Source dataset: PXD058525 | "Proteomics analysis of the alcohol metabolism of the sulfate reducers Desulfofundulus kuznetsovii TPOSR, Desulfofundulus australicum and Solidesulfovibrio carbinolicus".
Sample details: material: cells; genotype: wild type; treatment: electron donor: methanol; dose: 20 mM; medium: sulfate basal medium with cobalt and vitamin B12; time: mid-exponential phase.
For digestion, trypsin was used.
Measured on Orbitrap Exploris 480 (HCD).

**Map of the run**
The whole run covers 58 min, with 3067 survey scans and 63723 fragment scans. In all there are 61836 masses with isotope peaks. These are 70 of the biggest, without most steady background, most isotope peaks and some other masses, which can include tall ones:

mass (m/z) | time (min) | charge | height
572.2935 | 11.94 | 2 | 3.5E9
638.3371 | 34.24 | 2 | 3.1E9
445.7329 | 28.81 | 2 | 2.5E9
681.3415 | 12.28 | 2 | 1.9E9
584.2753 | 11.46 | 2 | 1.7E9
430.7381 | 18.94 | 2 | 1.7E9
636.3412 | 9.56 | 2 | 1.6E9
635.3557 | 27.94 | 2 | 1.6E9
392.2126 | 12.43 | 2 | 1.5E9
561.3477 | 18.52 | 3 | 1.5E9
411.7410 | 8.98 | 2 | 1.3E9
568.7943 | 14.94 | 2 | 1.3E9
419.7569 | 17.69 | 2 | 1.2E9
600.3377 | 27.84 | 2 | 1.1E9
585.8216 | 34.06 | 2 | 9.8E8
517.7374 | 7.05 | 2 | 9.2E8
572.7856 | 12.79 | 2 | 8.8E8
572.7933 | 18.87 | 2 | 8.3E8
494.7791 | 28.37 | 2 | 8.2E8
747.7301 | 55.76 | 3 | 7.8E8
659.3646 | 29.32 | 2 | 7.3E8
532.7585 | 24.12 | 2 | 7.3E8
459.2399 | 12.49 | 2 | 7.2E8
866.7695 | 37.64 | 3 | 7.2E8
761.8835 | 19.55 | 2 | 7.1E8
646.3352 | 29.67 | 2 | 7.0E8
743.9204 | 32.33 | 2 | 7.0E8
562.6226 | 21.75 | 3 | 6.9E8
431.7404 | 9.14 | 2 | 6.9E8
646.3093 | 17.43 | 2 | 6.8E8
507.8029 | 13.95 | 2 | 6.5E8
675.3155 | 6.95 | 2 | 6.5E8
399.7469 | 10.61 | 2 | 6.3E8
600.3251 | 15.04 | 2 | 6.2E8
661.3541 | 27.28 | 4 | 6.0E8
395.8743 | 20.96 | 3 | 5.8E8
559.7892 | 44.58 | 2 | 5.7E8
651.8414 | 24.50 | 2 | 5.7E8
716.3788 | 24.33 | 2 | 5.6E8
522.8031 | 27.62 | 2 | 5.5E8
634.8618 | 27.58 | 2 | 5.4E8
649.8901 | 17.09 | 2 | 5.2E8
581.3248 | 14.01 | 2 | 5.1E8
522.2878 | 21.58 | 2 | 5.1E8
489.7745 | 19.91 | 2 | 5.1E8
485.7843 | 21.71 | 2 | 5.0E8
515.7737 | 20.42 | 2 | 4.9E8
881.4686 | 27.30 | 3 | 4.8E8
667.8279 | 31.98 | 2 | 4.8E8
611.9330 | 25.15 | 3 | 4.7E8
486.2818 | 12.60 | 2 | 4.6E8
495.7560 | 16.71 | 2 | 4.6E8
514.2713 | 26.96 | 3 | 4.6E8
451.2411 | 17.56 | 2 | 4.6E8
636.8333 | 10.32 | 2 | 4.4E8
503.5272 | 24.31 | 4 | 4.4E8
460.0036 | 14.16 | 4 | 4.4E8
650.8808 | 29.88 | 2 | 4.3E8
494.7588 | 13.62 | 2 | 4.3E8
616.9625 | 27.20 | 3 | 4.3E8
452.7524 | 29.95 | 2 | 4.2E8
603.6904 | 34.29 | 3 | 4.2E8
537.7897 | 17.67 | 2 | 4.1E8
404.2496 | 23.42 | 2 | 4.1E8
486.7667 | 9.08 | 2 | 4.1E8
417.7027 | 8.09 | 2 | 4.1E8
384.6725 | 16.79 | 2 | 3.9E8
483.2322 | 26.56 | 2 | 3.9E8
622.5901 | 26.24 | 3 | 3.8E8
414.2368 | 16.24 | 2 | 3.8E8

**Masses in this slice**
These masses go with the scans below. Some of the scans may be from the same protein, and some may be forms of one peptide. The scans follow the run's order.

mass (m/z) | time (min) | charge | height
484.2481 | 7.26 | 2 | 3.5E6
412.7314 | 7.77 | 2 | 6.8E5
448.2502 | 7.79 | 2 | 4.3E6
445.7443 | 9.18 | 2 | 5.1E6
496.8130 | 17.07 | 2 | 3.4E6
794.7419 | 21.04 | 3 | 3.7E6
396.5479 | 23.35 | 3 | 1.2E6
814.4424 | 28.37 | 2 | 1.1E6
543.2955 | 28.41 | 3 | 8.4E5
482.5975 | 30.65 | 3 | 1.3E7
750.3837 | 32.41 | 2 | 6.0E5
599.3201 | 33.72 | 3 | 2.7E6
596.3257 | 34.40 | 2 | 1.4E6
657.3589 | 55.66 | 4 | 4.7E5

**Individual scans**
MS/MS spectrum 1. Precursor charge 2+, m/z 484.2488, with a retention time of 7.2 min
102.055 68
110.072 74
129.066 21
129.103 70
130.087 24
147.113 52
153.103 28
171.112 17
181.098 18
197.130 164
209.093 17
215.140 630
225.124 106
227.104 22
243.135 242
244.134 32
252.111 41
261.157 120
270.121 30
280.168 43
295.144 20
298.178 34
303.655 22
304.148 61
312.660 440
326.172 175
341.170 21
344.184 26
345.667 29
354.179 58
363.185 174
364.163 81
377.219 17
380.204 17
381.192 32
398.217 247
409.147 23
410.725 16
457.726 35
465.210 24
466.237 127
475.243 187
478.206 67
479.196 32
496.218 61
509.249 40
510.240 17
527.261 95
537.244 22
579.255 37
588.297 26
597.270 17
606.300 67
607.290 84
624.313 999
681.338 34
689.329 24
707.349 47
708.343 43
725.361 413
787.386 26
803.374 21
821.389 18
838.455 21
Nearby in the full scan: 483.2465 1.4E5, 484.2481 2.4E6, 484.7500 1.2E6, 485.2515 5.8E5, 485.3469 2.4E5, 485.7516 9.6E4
Ion assignments: 102.06 (a1), 110.07 (Imm-H), 129.10 (y1-H2O), 130.09 (y1-NH3), 147.11 (y1), 209.09 (internal PE-H2O), 215.14 (a2), 225.12 (b2-H2O), 227.10 (internal PE), 243.14 (b2), 244.13 (y2-NH3), 252.11 (internal HN), 261.16 (y2), 303.66 (y5-H2O++), 304.15 (y5-NH3++), 312.66 (y5++), 326.17 (b3-H2O), 344.18 (b3), 354.18 (y6-H2O++), 363.19 (y6++), 364.16 (internal PEH), 380.20 (y3-H2O), 381.19 (y3-NH3), 398.22 (y3), 410.73 (y7-H2O++), 465.21 (internal TPEH), 475.24 (precursor-H2O++), 478.21 (internal PEHN), 509.25 (y4-H2O), 510.24 (y4-NH3), 527.26 (y4), 606.30 (y5-H2O), 607.29 (y5-NH3), 624.31 (y5), 689.33 (b6-H2O), 708.34 (y6-NH3), 725.36 (y6), 803.37 (b7-H2O), 821.39 (b7), 838.46 (y7)
Matches:
  ELTPEHNK: confident

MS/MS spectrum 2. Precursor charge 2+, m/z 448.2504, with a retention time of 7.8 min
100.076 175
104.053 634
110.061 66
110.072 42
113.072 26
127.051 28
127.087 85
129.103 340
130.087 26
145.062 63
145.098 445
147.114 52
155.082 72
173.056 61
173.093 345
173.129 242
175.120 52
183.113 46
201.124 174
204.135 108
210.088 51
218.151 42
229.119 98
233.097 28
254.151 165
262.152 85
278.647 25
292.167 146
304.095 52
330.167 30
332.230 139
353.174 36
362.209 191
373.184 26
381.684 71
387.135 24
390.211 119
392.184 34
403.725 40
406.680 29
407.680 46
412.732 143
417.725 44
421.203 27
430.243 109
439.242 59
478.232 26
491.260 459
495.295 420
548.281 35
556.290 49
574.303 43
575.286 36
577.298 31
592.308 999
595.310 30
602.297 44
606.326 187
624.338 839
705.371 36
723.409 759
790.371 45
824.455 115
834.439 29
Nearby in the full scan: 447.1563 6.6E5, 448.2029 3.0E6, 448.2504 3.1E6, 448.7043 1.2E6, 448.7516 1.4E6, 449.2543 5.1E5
Ion assignments: 129.10 (y1-H2O), 130.09 (y1-NH3), 145.10 (a2), 147.11 (y1), 155.08 (b2-H2O), 173.09 (b2), 173.13 (internal TV-CO), 183.11 (internal TV-H2O), 201.12 (internal TV), 204.14 (y2), 229.12 (internal VE), 254.15 (b3-H2O), 292.17 (internal YK), 330.17 (internal TVE), 332.23 (y3), 362.21 (y6++), 392.18 (internal VEY), 403.73 (y7-H2O++), 412.73 (y7++), 439.24 (precursor-H2O++), 478.23 (internal EYKG), 495.30 (y4), 606.33 (y5-H2O), 624.34 (y5), 723.41 (y6), 824.46 (y7)
Matches:
  ATVEYKGK: confident

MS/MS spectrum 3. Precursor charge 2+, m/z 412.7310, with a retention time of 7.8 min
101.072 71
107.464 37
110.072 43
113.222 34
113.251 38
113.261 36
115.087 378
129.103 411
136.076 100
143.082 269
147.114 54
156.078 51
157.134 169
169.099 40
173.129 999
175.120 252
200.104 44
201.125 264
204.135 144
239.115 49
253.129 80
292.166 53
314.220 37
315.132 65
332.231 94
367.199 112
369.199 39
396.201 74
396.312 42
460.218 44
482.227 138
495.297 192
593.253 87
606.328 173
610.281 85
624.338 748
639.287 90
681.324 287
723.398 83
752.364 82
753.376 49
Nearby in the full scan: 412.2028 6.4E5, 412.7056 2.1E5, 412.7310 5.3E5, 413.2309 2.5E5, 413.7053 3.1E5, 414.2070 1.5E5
Compared with scan 2, this peptide measures about 71.04 Da lighter. The two peak together, so the shorter may have broken off the longer in the ion source. The peaks in common include that scan's y1, y2, y3, y4, y5 and y6.
Ion assignments: 129.10 (y1-H2O), 136.08 (Imm-Y), 147.11 (y1), 173.13 (a2), 201.13 (b2), 204.14 (y2), 292.17 (internal YK), 314.22 (y3-H2O), 332.23 (y3), 495.30 (y4), 606.33 (y5-H2O), 624.34 (y5), 723.40 (y6)
Matches:
  TVEYKGK: confident

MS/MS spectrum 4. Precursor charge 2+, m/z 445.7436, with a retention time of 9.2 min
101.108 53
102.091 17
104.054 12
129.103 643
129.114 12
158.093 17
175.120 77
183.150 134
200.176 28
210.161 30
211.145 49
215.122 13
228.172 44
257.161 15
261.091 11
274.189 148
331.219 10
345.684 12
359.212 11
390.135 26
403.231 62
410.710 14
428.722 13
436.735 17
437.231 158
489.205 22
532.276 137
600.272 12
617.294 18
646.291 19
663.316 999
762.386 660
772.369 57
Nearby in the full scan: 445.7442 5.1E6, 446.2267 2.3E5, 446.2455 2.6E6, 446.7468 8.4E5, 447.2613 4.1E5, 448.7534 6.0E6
Ion assignments: 101.11 (a1), 104.05 (Imm-M), 129.11 (Imm-R), 158.09 (y1-NH3), 175.12 (y1), 200.18 (a2), 210.16 (b2-H2O), 211.15 (b2-NH3), 228.17 (b2), 257.16 (y2-NH3), 261.09 (internal ME), 274.19 (y2), 331.22 (a3), 359.21 (b3), 390.14 (internal MEE), 403.23 (y3), 436.74 (precursor-H2O++), 437.23 (precursor-NH3++), 489.21 (internal VMEE), 532.28 (y4), 600.27 (b5-NH3), 617.29 (b5), 646.29 (y5-NH3), 663.32 (y5), 762.39 (y6)
Matches:
  KVMEEVR: confident

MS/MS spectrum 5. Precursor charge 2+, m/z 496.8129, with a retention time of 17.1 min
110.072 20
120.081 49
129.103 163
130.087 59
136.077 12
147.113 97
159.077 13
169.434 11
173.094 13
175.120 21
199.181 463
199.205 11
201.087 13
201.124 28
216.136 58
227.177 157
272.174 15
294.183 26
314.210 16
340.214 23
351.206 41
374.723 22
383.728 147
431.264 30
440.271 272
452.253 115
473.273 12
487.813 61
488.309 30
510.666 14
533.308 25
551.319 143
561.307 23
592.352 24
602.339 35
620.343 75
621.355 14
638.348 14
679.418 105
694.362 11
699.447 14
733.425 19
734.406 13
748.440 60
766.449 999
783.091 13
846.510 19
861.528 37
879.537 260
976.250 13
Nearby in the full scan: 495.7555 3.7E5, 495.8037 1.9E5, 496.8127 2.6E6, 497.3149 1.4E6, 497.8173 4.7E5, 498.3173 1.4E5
Ion assignments: 120.08 (Imm-F), 129.10 (y1-H2O), 130.09 (y1-NH3), 147.11 (y1), 159.08 (internal TG), 199.18 (a2), 201.12 (internal LS), 216.14 (internal SK), 227.18 (b2), 294.18 (y2), 314.21 (b3), 340.21 (y6++), 351.21 (y3), 374.72 (y7-H2O++), 383.73 (y7++), 431.26 (y8-H2O++), 440.27 (y8++), 452.25 (y4), 487.81 (precursor-H2O++), 533.31 (y5-H2O), 551.32 (y5), 679.42 (y6), 699.45 (b7), 748.44 (y7-H2O), 766.45 (y7), 846.51 (b8), 861.53 (y8-H2O), 879.54 (y8)
Matches:
  ILSKVTGFK: confident

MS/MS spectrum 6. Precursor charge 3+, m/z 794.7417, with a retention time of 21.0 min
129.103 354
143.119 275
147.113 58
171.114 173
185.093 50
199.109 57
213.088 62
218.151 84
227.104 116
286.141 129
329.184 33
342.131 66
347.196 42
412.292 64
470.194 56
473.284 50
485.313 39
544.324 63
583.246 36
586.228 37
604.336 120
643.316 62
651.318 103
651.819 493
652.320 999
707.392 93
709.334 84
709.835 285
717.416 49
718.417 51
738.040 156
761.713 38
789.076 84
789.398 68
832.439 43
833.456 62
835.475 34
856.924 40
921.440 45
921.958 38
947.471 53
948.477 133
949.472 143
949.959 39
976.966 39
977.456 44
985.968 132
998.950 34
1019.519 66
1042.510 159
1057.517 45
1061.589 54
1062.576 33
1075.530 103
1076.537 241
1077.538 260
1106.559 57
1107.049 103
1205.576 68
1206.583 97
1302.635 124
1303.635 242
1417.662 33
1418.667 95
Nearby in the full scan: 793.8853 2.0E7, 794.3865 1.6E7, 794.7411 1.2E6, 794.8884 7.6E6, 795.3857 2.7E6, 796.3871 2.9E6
Ion assignments: none made
Matches: not identified
Several fragments fit a peptide of similar m/z: AVDPEGADDIGTVEAK [z=2] - 147.11 (y1), 171.11 (b2), 218.15 (y2), 286.14 (b3), 717.42 (y7), 832.44 (y8), 947.47 (y9), 1075.53 (y11)

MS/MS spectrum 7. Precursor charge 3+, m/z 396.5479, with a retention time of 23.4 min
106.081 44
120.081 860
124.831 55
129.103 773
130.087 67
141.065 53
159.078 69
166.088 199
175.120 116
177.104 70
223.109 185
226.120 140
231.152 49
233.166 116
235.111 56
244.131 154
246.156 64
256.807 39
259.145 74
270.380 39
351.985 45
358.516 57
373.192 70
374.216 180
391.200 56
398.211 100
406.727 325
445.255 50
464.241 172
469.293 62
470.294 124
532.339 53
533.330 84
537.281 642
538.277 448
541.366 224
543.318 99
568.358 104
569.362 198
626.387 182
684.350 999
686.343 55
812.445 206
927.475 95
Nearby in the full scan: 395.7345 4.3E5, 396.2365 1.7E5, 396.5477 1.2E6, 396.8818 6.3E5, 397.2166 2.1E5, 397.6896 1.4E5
Ion assignments: 120.08 (Imm-F), 175.12 (y1), 233.17 (a2), 244.13 (b4-NH3++), 246.16 (y2), 374.22 (y3), 391.20 (internal FDK), 398.21 (y6-NH3++), 406.73 (y6++), 464.24 (y7++), 537.28 (y4), 684.35 (y5), 812.45 (y6), 927.48 (y7)
Matches:
  IFDKFYQAR: confident

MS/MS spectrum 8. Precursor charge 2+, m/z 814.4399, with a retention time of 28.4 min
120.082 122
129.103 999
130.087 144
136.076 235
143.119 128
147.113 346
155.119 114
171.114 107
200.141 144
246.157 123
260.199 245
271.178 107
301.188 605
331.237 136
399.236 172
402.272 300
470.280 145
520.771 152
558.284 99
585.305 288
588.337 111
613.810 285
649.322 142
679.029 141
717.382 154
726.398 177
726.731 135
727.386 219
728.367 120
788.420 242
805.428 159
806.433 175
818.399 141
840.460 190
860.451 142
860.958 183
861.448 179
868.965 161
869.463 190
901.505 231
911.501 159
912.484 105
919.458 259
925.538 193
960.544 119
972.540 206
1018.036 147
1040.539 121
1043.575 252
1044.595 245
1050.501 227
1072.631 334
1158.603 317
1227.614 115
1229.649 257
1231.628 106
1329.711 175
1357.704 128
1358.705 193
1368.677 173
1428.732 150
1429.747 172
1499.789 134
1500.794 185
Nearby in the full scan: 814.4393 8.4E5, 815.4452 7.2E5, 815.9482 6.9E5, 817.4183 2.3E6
Ion assignments: 129.10 (y1-H2O), 130.09 (y1-NH3), 147.11 (y1), 200.14 (b2), 260.20 (y2), 271.18 (b3), 331.24 (y3), 399.24 (b5), 402.27 (y4), 470.28 (b6), 520.77 (b12++), 585.31 (b7), 588.34 (y6), 613.81 (b14++), 649.32 (b15++), 717.38 (y7), 727.39 (b9), 788.42 (y8), 805.43 (precursor-H2O++), 840.46 (b10), 901.51 (y9), 911.50 (b11), 972.54 (y10), 1040.54 (b12), 1043.58 (y11), 1158.60 (y12), 1229.65 (y13), 1357.70 (y15), 1358.71 (y15 isotope), 1368.68 (b16), 1428.73 (y16), 1429.75 (y16 isotope), 1499.79 (y17), 1500.79 (y17 isotope)
Matches:
  KAAGAADAALAEADAALK: confident

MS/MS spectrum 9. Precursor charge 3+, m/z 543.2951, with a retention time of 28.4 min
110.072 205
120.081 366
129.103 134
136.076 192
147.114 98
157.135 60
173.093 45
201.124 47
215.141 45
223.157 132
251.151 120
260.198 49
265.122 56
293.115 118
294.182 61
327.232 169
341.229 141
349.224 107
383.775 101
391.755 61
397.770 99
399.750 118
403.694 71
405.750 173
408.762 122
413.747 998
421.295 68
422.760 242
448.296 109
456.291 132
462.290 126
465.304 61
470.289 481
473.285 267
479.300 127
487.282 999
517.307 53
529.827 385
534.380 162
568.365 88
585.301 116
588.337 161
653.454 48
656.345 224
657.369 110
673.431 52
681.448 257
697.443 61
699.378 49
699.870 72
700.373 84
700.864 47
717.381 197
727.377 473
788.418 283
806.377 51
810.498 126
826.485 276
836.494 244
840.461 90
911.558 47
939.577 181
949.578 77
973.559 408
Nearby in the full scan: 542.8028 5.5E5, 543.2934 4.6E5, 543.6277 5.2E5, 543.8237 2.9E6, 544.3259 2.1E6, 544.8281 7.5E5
The same neutral mass as scan 8, in a different charge state and at about the same time. Shared peaks include scan 8's b7, b9, b10, y1, y2, y6, y7 and y8.
Ion assignments: 129.10 (y1-H2O), 147.11 (y1), 260.20 (y2), 585.30 (b7), 588.34 (y6), 656.35 (b8), 699.38 (a9), 717.38 (y7), 727.38 (b9), 788.42 (y8), 840.46 (b10)
Matches:
  KAAGAADAALAEADAALK: confident

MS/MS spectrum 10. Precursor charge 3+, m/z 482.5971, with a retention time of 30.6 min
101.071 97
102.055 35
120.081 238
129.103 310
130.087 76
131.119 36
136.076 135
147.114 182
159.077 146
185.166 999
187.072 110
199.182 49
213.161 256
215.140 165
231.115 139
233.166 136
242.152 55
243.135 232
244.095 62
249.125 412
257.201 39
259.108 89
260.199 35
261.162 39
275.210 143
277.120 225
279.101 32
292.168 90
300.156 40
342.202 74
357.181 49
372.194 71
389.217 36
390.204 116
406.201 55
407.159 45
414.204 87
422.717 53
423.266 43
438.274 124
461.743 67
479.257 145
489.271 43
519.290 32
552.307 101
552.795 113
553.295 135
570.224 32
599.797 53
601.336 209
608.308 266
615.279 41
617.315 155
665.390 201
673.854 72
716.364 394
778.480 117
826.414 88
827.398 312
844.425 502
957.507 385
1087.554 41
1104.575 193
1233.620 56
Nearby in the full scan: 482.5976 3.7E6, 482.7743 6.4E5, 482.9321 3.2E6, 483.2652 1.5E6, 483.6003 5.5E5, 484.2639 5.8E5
Ion assignments: 101.07 (Imm-Q), 102.06 (Imm-E), 120.08 (Imm-F), 129.10 (y1-H2O), 130.09 (y1-NH3), 136.08 (Imm-Y), 147.11 (y1), 185.17 (a2), 213.16 (b2), 215.14 (internal IE-CO), 233.17 (internal FL-CO), 242.15 (internal LQ), 243.14 (internal IE), 244.10 (internal QD), 249.13 (internal EF-CO), 259.11 (internal EF-H2O), 261.16 (internal FL), 275.21 (y2), 277.12 (internal EF), 279.10 (internal DY), 292.17 (internal YK), 342.20 (b3), 357.18 (internal LQD), 372.19 (internal IEF-H2O), 389.22 (internal FLQ), 390.20 (internal IEF), 407.16 (internal QDY), 414.20 (y6-NH3++), 422.72 (y6++), 438.27 (y3), 479.26 (y7++), 489.27 (b4), 552.80 (y8++), 553.30 (y8++ isotope), 570.22 (internal QDYY), 601.34 (y4), 608.31 (y9-H2O++), 617.32 (y9++), 673.85 (y10++), 716.36 (y5), 826.41 (y6-H2O), 827.40 (y6-NH3), 844.43 (y6), 957.51 (y7), 1087.55 (y8-NH3), 1104.58 (y8), 1233.62 (y9)
Matches:
  VIEFLQDYYKK: confident

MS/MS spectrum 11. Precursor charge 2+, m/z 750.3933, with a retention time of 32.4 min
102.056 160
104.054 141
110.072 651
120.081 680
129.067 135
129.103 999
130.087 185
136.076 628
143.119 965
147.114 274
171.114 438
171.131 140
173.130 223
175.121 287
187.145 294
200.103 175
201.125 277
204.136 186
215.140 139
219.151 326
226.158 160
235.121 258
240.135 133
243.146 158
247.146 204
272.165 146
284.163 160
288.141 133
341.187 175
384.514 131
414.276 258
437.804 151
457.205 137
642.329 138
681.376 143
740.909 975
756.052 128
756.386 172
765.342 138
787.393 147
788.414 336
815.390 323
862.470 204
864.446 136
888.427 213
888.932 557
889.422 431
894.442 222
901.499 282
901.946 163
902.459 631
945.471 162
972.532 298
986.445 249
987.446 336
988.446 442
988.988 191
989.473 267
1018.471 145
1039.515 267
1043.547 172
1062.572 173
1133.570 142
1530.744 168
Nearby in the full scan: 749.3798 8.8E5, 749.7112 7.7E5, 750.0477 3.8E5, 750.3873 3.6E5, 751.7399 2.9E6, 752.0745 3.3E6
Against scan 9, the neutral mass is about 128.09 Da lighter. The peaks in common include scan 9's y1 and y8. Shifted by that mass: scan 9's b7 to 457.21 (b6 here).
Ion assignments: 102.06 (Imm-E), 129.10 (y1-H2O), 130.09 (y1-NH3), 147.11 (y1), 200.10 (b3), 457.21 (b6), 642.33 (y14-NH3++), 788.41 (y8), 901.50 (y9), 972.53 (y10)
Matches:
  AAGAADAALAEADAALK: leaning

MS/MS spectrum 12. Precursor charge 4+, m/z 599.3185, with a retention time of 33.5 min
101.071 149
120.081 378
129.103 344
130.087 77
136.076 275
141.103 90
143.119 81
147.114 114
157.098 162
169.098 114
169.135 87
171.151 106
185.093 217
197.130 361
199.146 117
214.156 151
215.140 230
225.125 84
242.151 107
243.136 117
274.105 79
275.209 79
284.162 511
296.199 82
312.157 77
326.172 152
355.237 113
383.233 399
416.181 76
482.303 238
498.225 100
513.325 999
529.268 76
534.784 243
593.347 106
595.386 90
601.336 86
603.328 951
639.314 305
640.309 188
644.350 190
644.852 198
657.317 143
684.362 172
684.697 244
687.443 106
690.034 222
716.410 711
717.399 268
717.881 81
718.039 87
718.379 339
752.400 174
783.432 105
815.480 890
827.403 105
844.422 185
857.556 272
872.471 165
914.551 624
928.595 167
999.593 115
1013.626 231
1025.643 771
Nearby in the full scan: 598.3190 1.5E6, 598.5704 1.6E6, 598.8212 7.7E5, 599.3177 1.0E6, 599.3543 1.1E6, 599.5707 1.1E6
Relative to scan 10, this peptide measures about 948.48 Da heavier. Recurring here: scan 10's y1, y2, y4 and y6.
Ion assignments: 101.07 (Imm-Q), 120.08 (Imm-F), 129.10 (y1-H2O), 130.09 (y1-NH3), 136.08 (Imm-Y), 147.11 (y1), 215.14 (a2), 225.13 (b2-H2O), 243.14 (b2), 275.21 (y2), 326.17 (b3-H2O), 601.34 (y4), 684.36 (y16+++), 684.70 (y16+++ isotope), 718.04 (y17+++), 827.40 (y6-NH3), 844.42 (y6)
Matches:
  ELTPEHNKVIEFLQDYYKK: fairly confident
Probably co-isolated: SPVVVLPSFPR [z=2] - 185.09 (b2), 284.16 (b3), 383.23 (b4), 482.30 (b5), 595.39 (b6), 603.33 (y5), 716.41 (y6), 815.48 (y7), 914.55 (y8), 1013.63 (y9)

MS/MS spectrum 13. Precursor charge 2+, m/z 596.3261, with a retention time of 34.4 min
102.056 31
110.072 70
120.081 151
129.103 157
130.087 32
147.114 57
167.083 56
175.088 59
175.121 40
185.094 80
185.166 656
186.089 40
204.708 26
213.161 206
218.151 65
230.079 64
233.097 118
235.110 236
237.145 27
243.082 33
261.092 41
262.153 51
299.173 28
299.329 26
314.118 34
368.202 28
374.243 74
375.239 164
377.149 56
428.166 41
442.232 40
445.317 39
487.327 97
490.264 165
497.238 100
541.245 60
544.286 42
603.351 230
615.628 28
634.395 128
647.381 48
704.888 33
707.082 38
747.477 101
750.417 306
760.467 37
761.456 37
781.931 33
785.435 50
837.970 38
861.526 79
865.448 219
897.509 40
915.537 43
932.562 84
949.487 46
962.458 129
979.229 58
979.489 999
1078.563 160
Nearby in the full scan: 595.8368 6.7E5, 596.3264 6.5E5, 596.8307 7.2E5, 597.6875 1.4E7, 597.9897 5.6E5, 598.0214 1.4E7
Ion assignments: 120.08 (Imm-F), 175.12 (y1), 185.17 (a2), 213.16 (b2), 230.08 (internal ND), 262.15 (y2), 375.24 (y3), 377.15 (internal NDF), 442.23 (b4), 490.26 (y4), 603.35 (y5), 750.42 (y6), 865.45 (y7), 962.46 (y8-NH3), 979.49 (y8), 1078.56 (y9)
Matches:
  LVNDFLDLSR: confident
Probably co-isolated: EMANLFLGVAK [z=2] - 147.11 (y1), 218.15 (y2), 261.09 (b2), 374.24 (y4), 487.33 (y5), 634.40 (y6), 747.48 (y7), 861.53 (y8), 932.56 (y9)

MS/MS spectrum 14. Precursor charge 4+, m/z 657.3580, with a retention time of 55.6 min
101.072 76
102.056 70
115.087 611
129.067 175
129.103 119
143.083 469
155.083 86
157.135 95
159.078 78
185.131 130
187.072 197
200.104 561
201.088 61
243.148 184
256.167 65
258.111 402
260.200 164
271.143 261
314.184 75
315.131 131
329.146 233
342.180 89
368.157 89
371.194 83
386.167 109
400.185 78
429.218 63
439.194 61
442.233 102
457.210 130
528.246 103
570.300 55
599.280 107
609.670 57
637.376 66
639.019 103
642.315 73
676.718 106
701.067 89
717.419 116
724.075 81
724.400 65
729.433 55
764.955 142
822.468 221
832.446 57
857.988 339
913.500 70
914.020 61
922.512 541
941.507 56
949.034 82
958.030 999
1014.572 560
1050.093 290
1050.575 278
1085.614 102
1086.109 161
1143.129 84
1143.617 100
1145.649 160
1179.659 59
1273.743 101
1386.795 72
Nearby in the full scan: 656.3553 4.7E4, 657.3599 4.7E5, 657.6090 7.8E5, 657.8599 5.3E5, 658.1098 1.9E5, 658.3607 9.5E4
Ion assignments: 101.07 (internal AG-CO), 102.06 (Imm-E), 115.09 (a2), 129.07 (internal AG), 129.10 (y1-H2O), 143.08 (b2), 157.14 (internal AL-CO), 159.08 (internal AD-CO), 185.13 (internal AL), 187.07 (internal AD), 200.10 (b3), 201.09 (internal AE), 243.15 (a4), 256.17 (internal AAL), 258.11 (internal AAD), 260.20 (y2), 271.14 (b4), 314.18 (a5), 315.13 (internal GAAD), 329.15 (internal AADA), 342.18 (b5), 371.19 (internal DAAL), 439.19 (b6-H2O), 457.21 (b6), 528.25 (b7), 599.28 (b8), 637.38 (y11++), 639.02 (y18+++), 676.72 (y19+++), 717.42 (y6), 724.08 (y21+++), 729.43 (y13++), 764.96 (y14++), 822.47 (y15++), 832.45 (y7), 857.99 (y16++), 913.50 (y17-H2O++), 922.51 (y17++), 949.03 (y18-H2O++), 958.03 (y18++), 1014.57 (y19++), 1050.09 (y20++), 1085.61 (y21++), 1086.11 (y21++ isotope), 1143.13 (y22++), 1145.65 (y10), 1273.74 (y11)
Matches:
  AAGAADAALAEADAALKSLLDKAEELK: confident

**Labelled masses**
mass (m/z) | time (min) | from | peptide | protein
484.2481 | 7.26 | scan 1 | ELTPEHNK | Sulfurtransferase TusE (A0A4P6HS79)
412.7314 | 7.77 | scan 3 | TVEYKGK | Sulfurtransferase TusE (A0A4P6HS79)
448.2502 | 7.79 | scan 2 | ATVEYKGK | Sulfurtransferase TusE (A0A4P6HS79)
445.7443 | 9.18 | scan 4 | KVMEEVR | Uncharacterized protein (A0A4P6HZP2)
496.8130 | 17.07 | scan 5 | ILSKVTGFK | Sulfurtransferase TusE (A0A4P6HS79)
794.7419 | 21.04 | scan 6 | unknown | -
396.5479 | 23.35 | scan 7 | IFDKFYQAR | histidine kinase (A0A4P6HRG1)
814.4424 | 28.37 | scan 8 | KAAGAADAALAEADAALK | Uncharacterized protein (A0A4P6HZP2)
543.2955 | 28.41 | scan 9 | KAAGAADAALAEADAALK | Uncharacterized protein (A0A4P6HZP2)
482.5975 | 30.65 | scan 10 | VIEFLQDYYKK | Sulfurtransferase TusE (A0A4P6HS79)
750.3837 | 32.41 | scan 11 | AAGAADAALAEADAALK (uncertain) | Uncharacterized protein (A0A4P6HZP2), if the peptide is right
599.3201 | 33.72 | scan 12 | ELTPEHNKVIEFLQDYYKK | Sulfurtransferase TusE (A0A4P6HS79)
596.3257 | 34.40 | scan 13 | LVNDFLDLSR | histidine kinase (A0A4P6HRG1)
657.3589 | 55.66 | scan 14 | AAGAADAALAEADAALKSLLDKAEELK | Uncharacterized protein (A0A4P6HZP2)

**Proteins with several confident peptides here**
- Scans 1, 2, 3, 5, 10 and 12: 6 peptides of Sulfurtransferase TusE (C3Y92_13645, A0A4P6HS79, Solidesulfovibrio carbinolicus). These scans cover residues 2-9, 41-59 and 68-76 of its 105 residues.
- Scans 4, 8, 9 and 14: 3 peptides of Uncharacterized protein (C3Y92_06455, A0A4P6HZP2, Solidesulfovibrio carbinolicus). These scans cover residues 61-67 and 77-104 of its 124 residues. Scan 11 may belong here too.
- Scans 7 and 13: 2 peptides of histidine kinase (C3Y92_04455, A0A4P6HRG1, Solidesulfovibrio carbinolicus). These scans cover residues 344-353 and 460-468 of its 538 residues.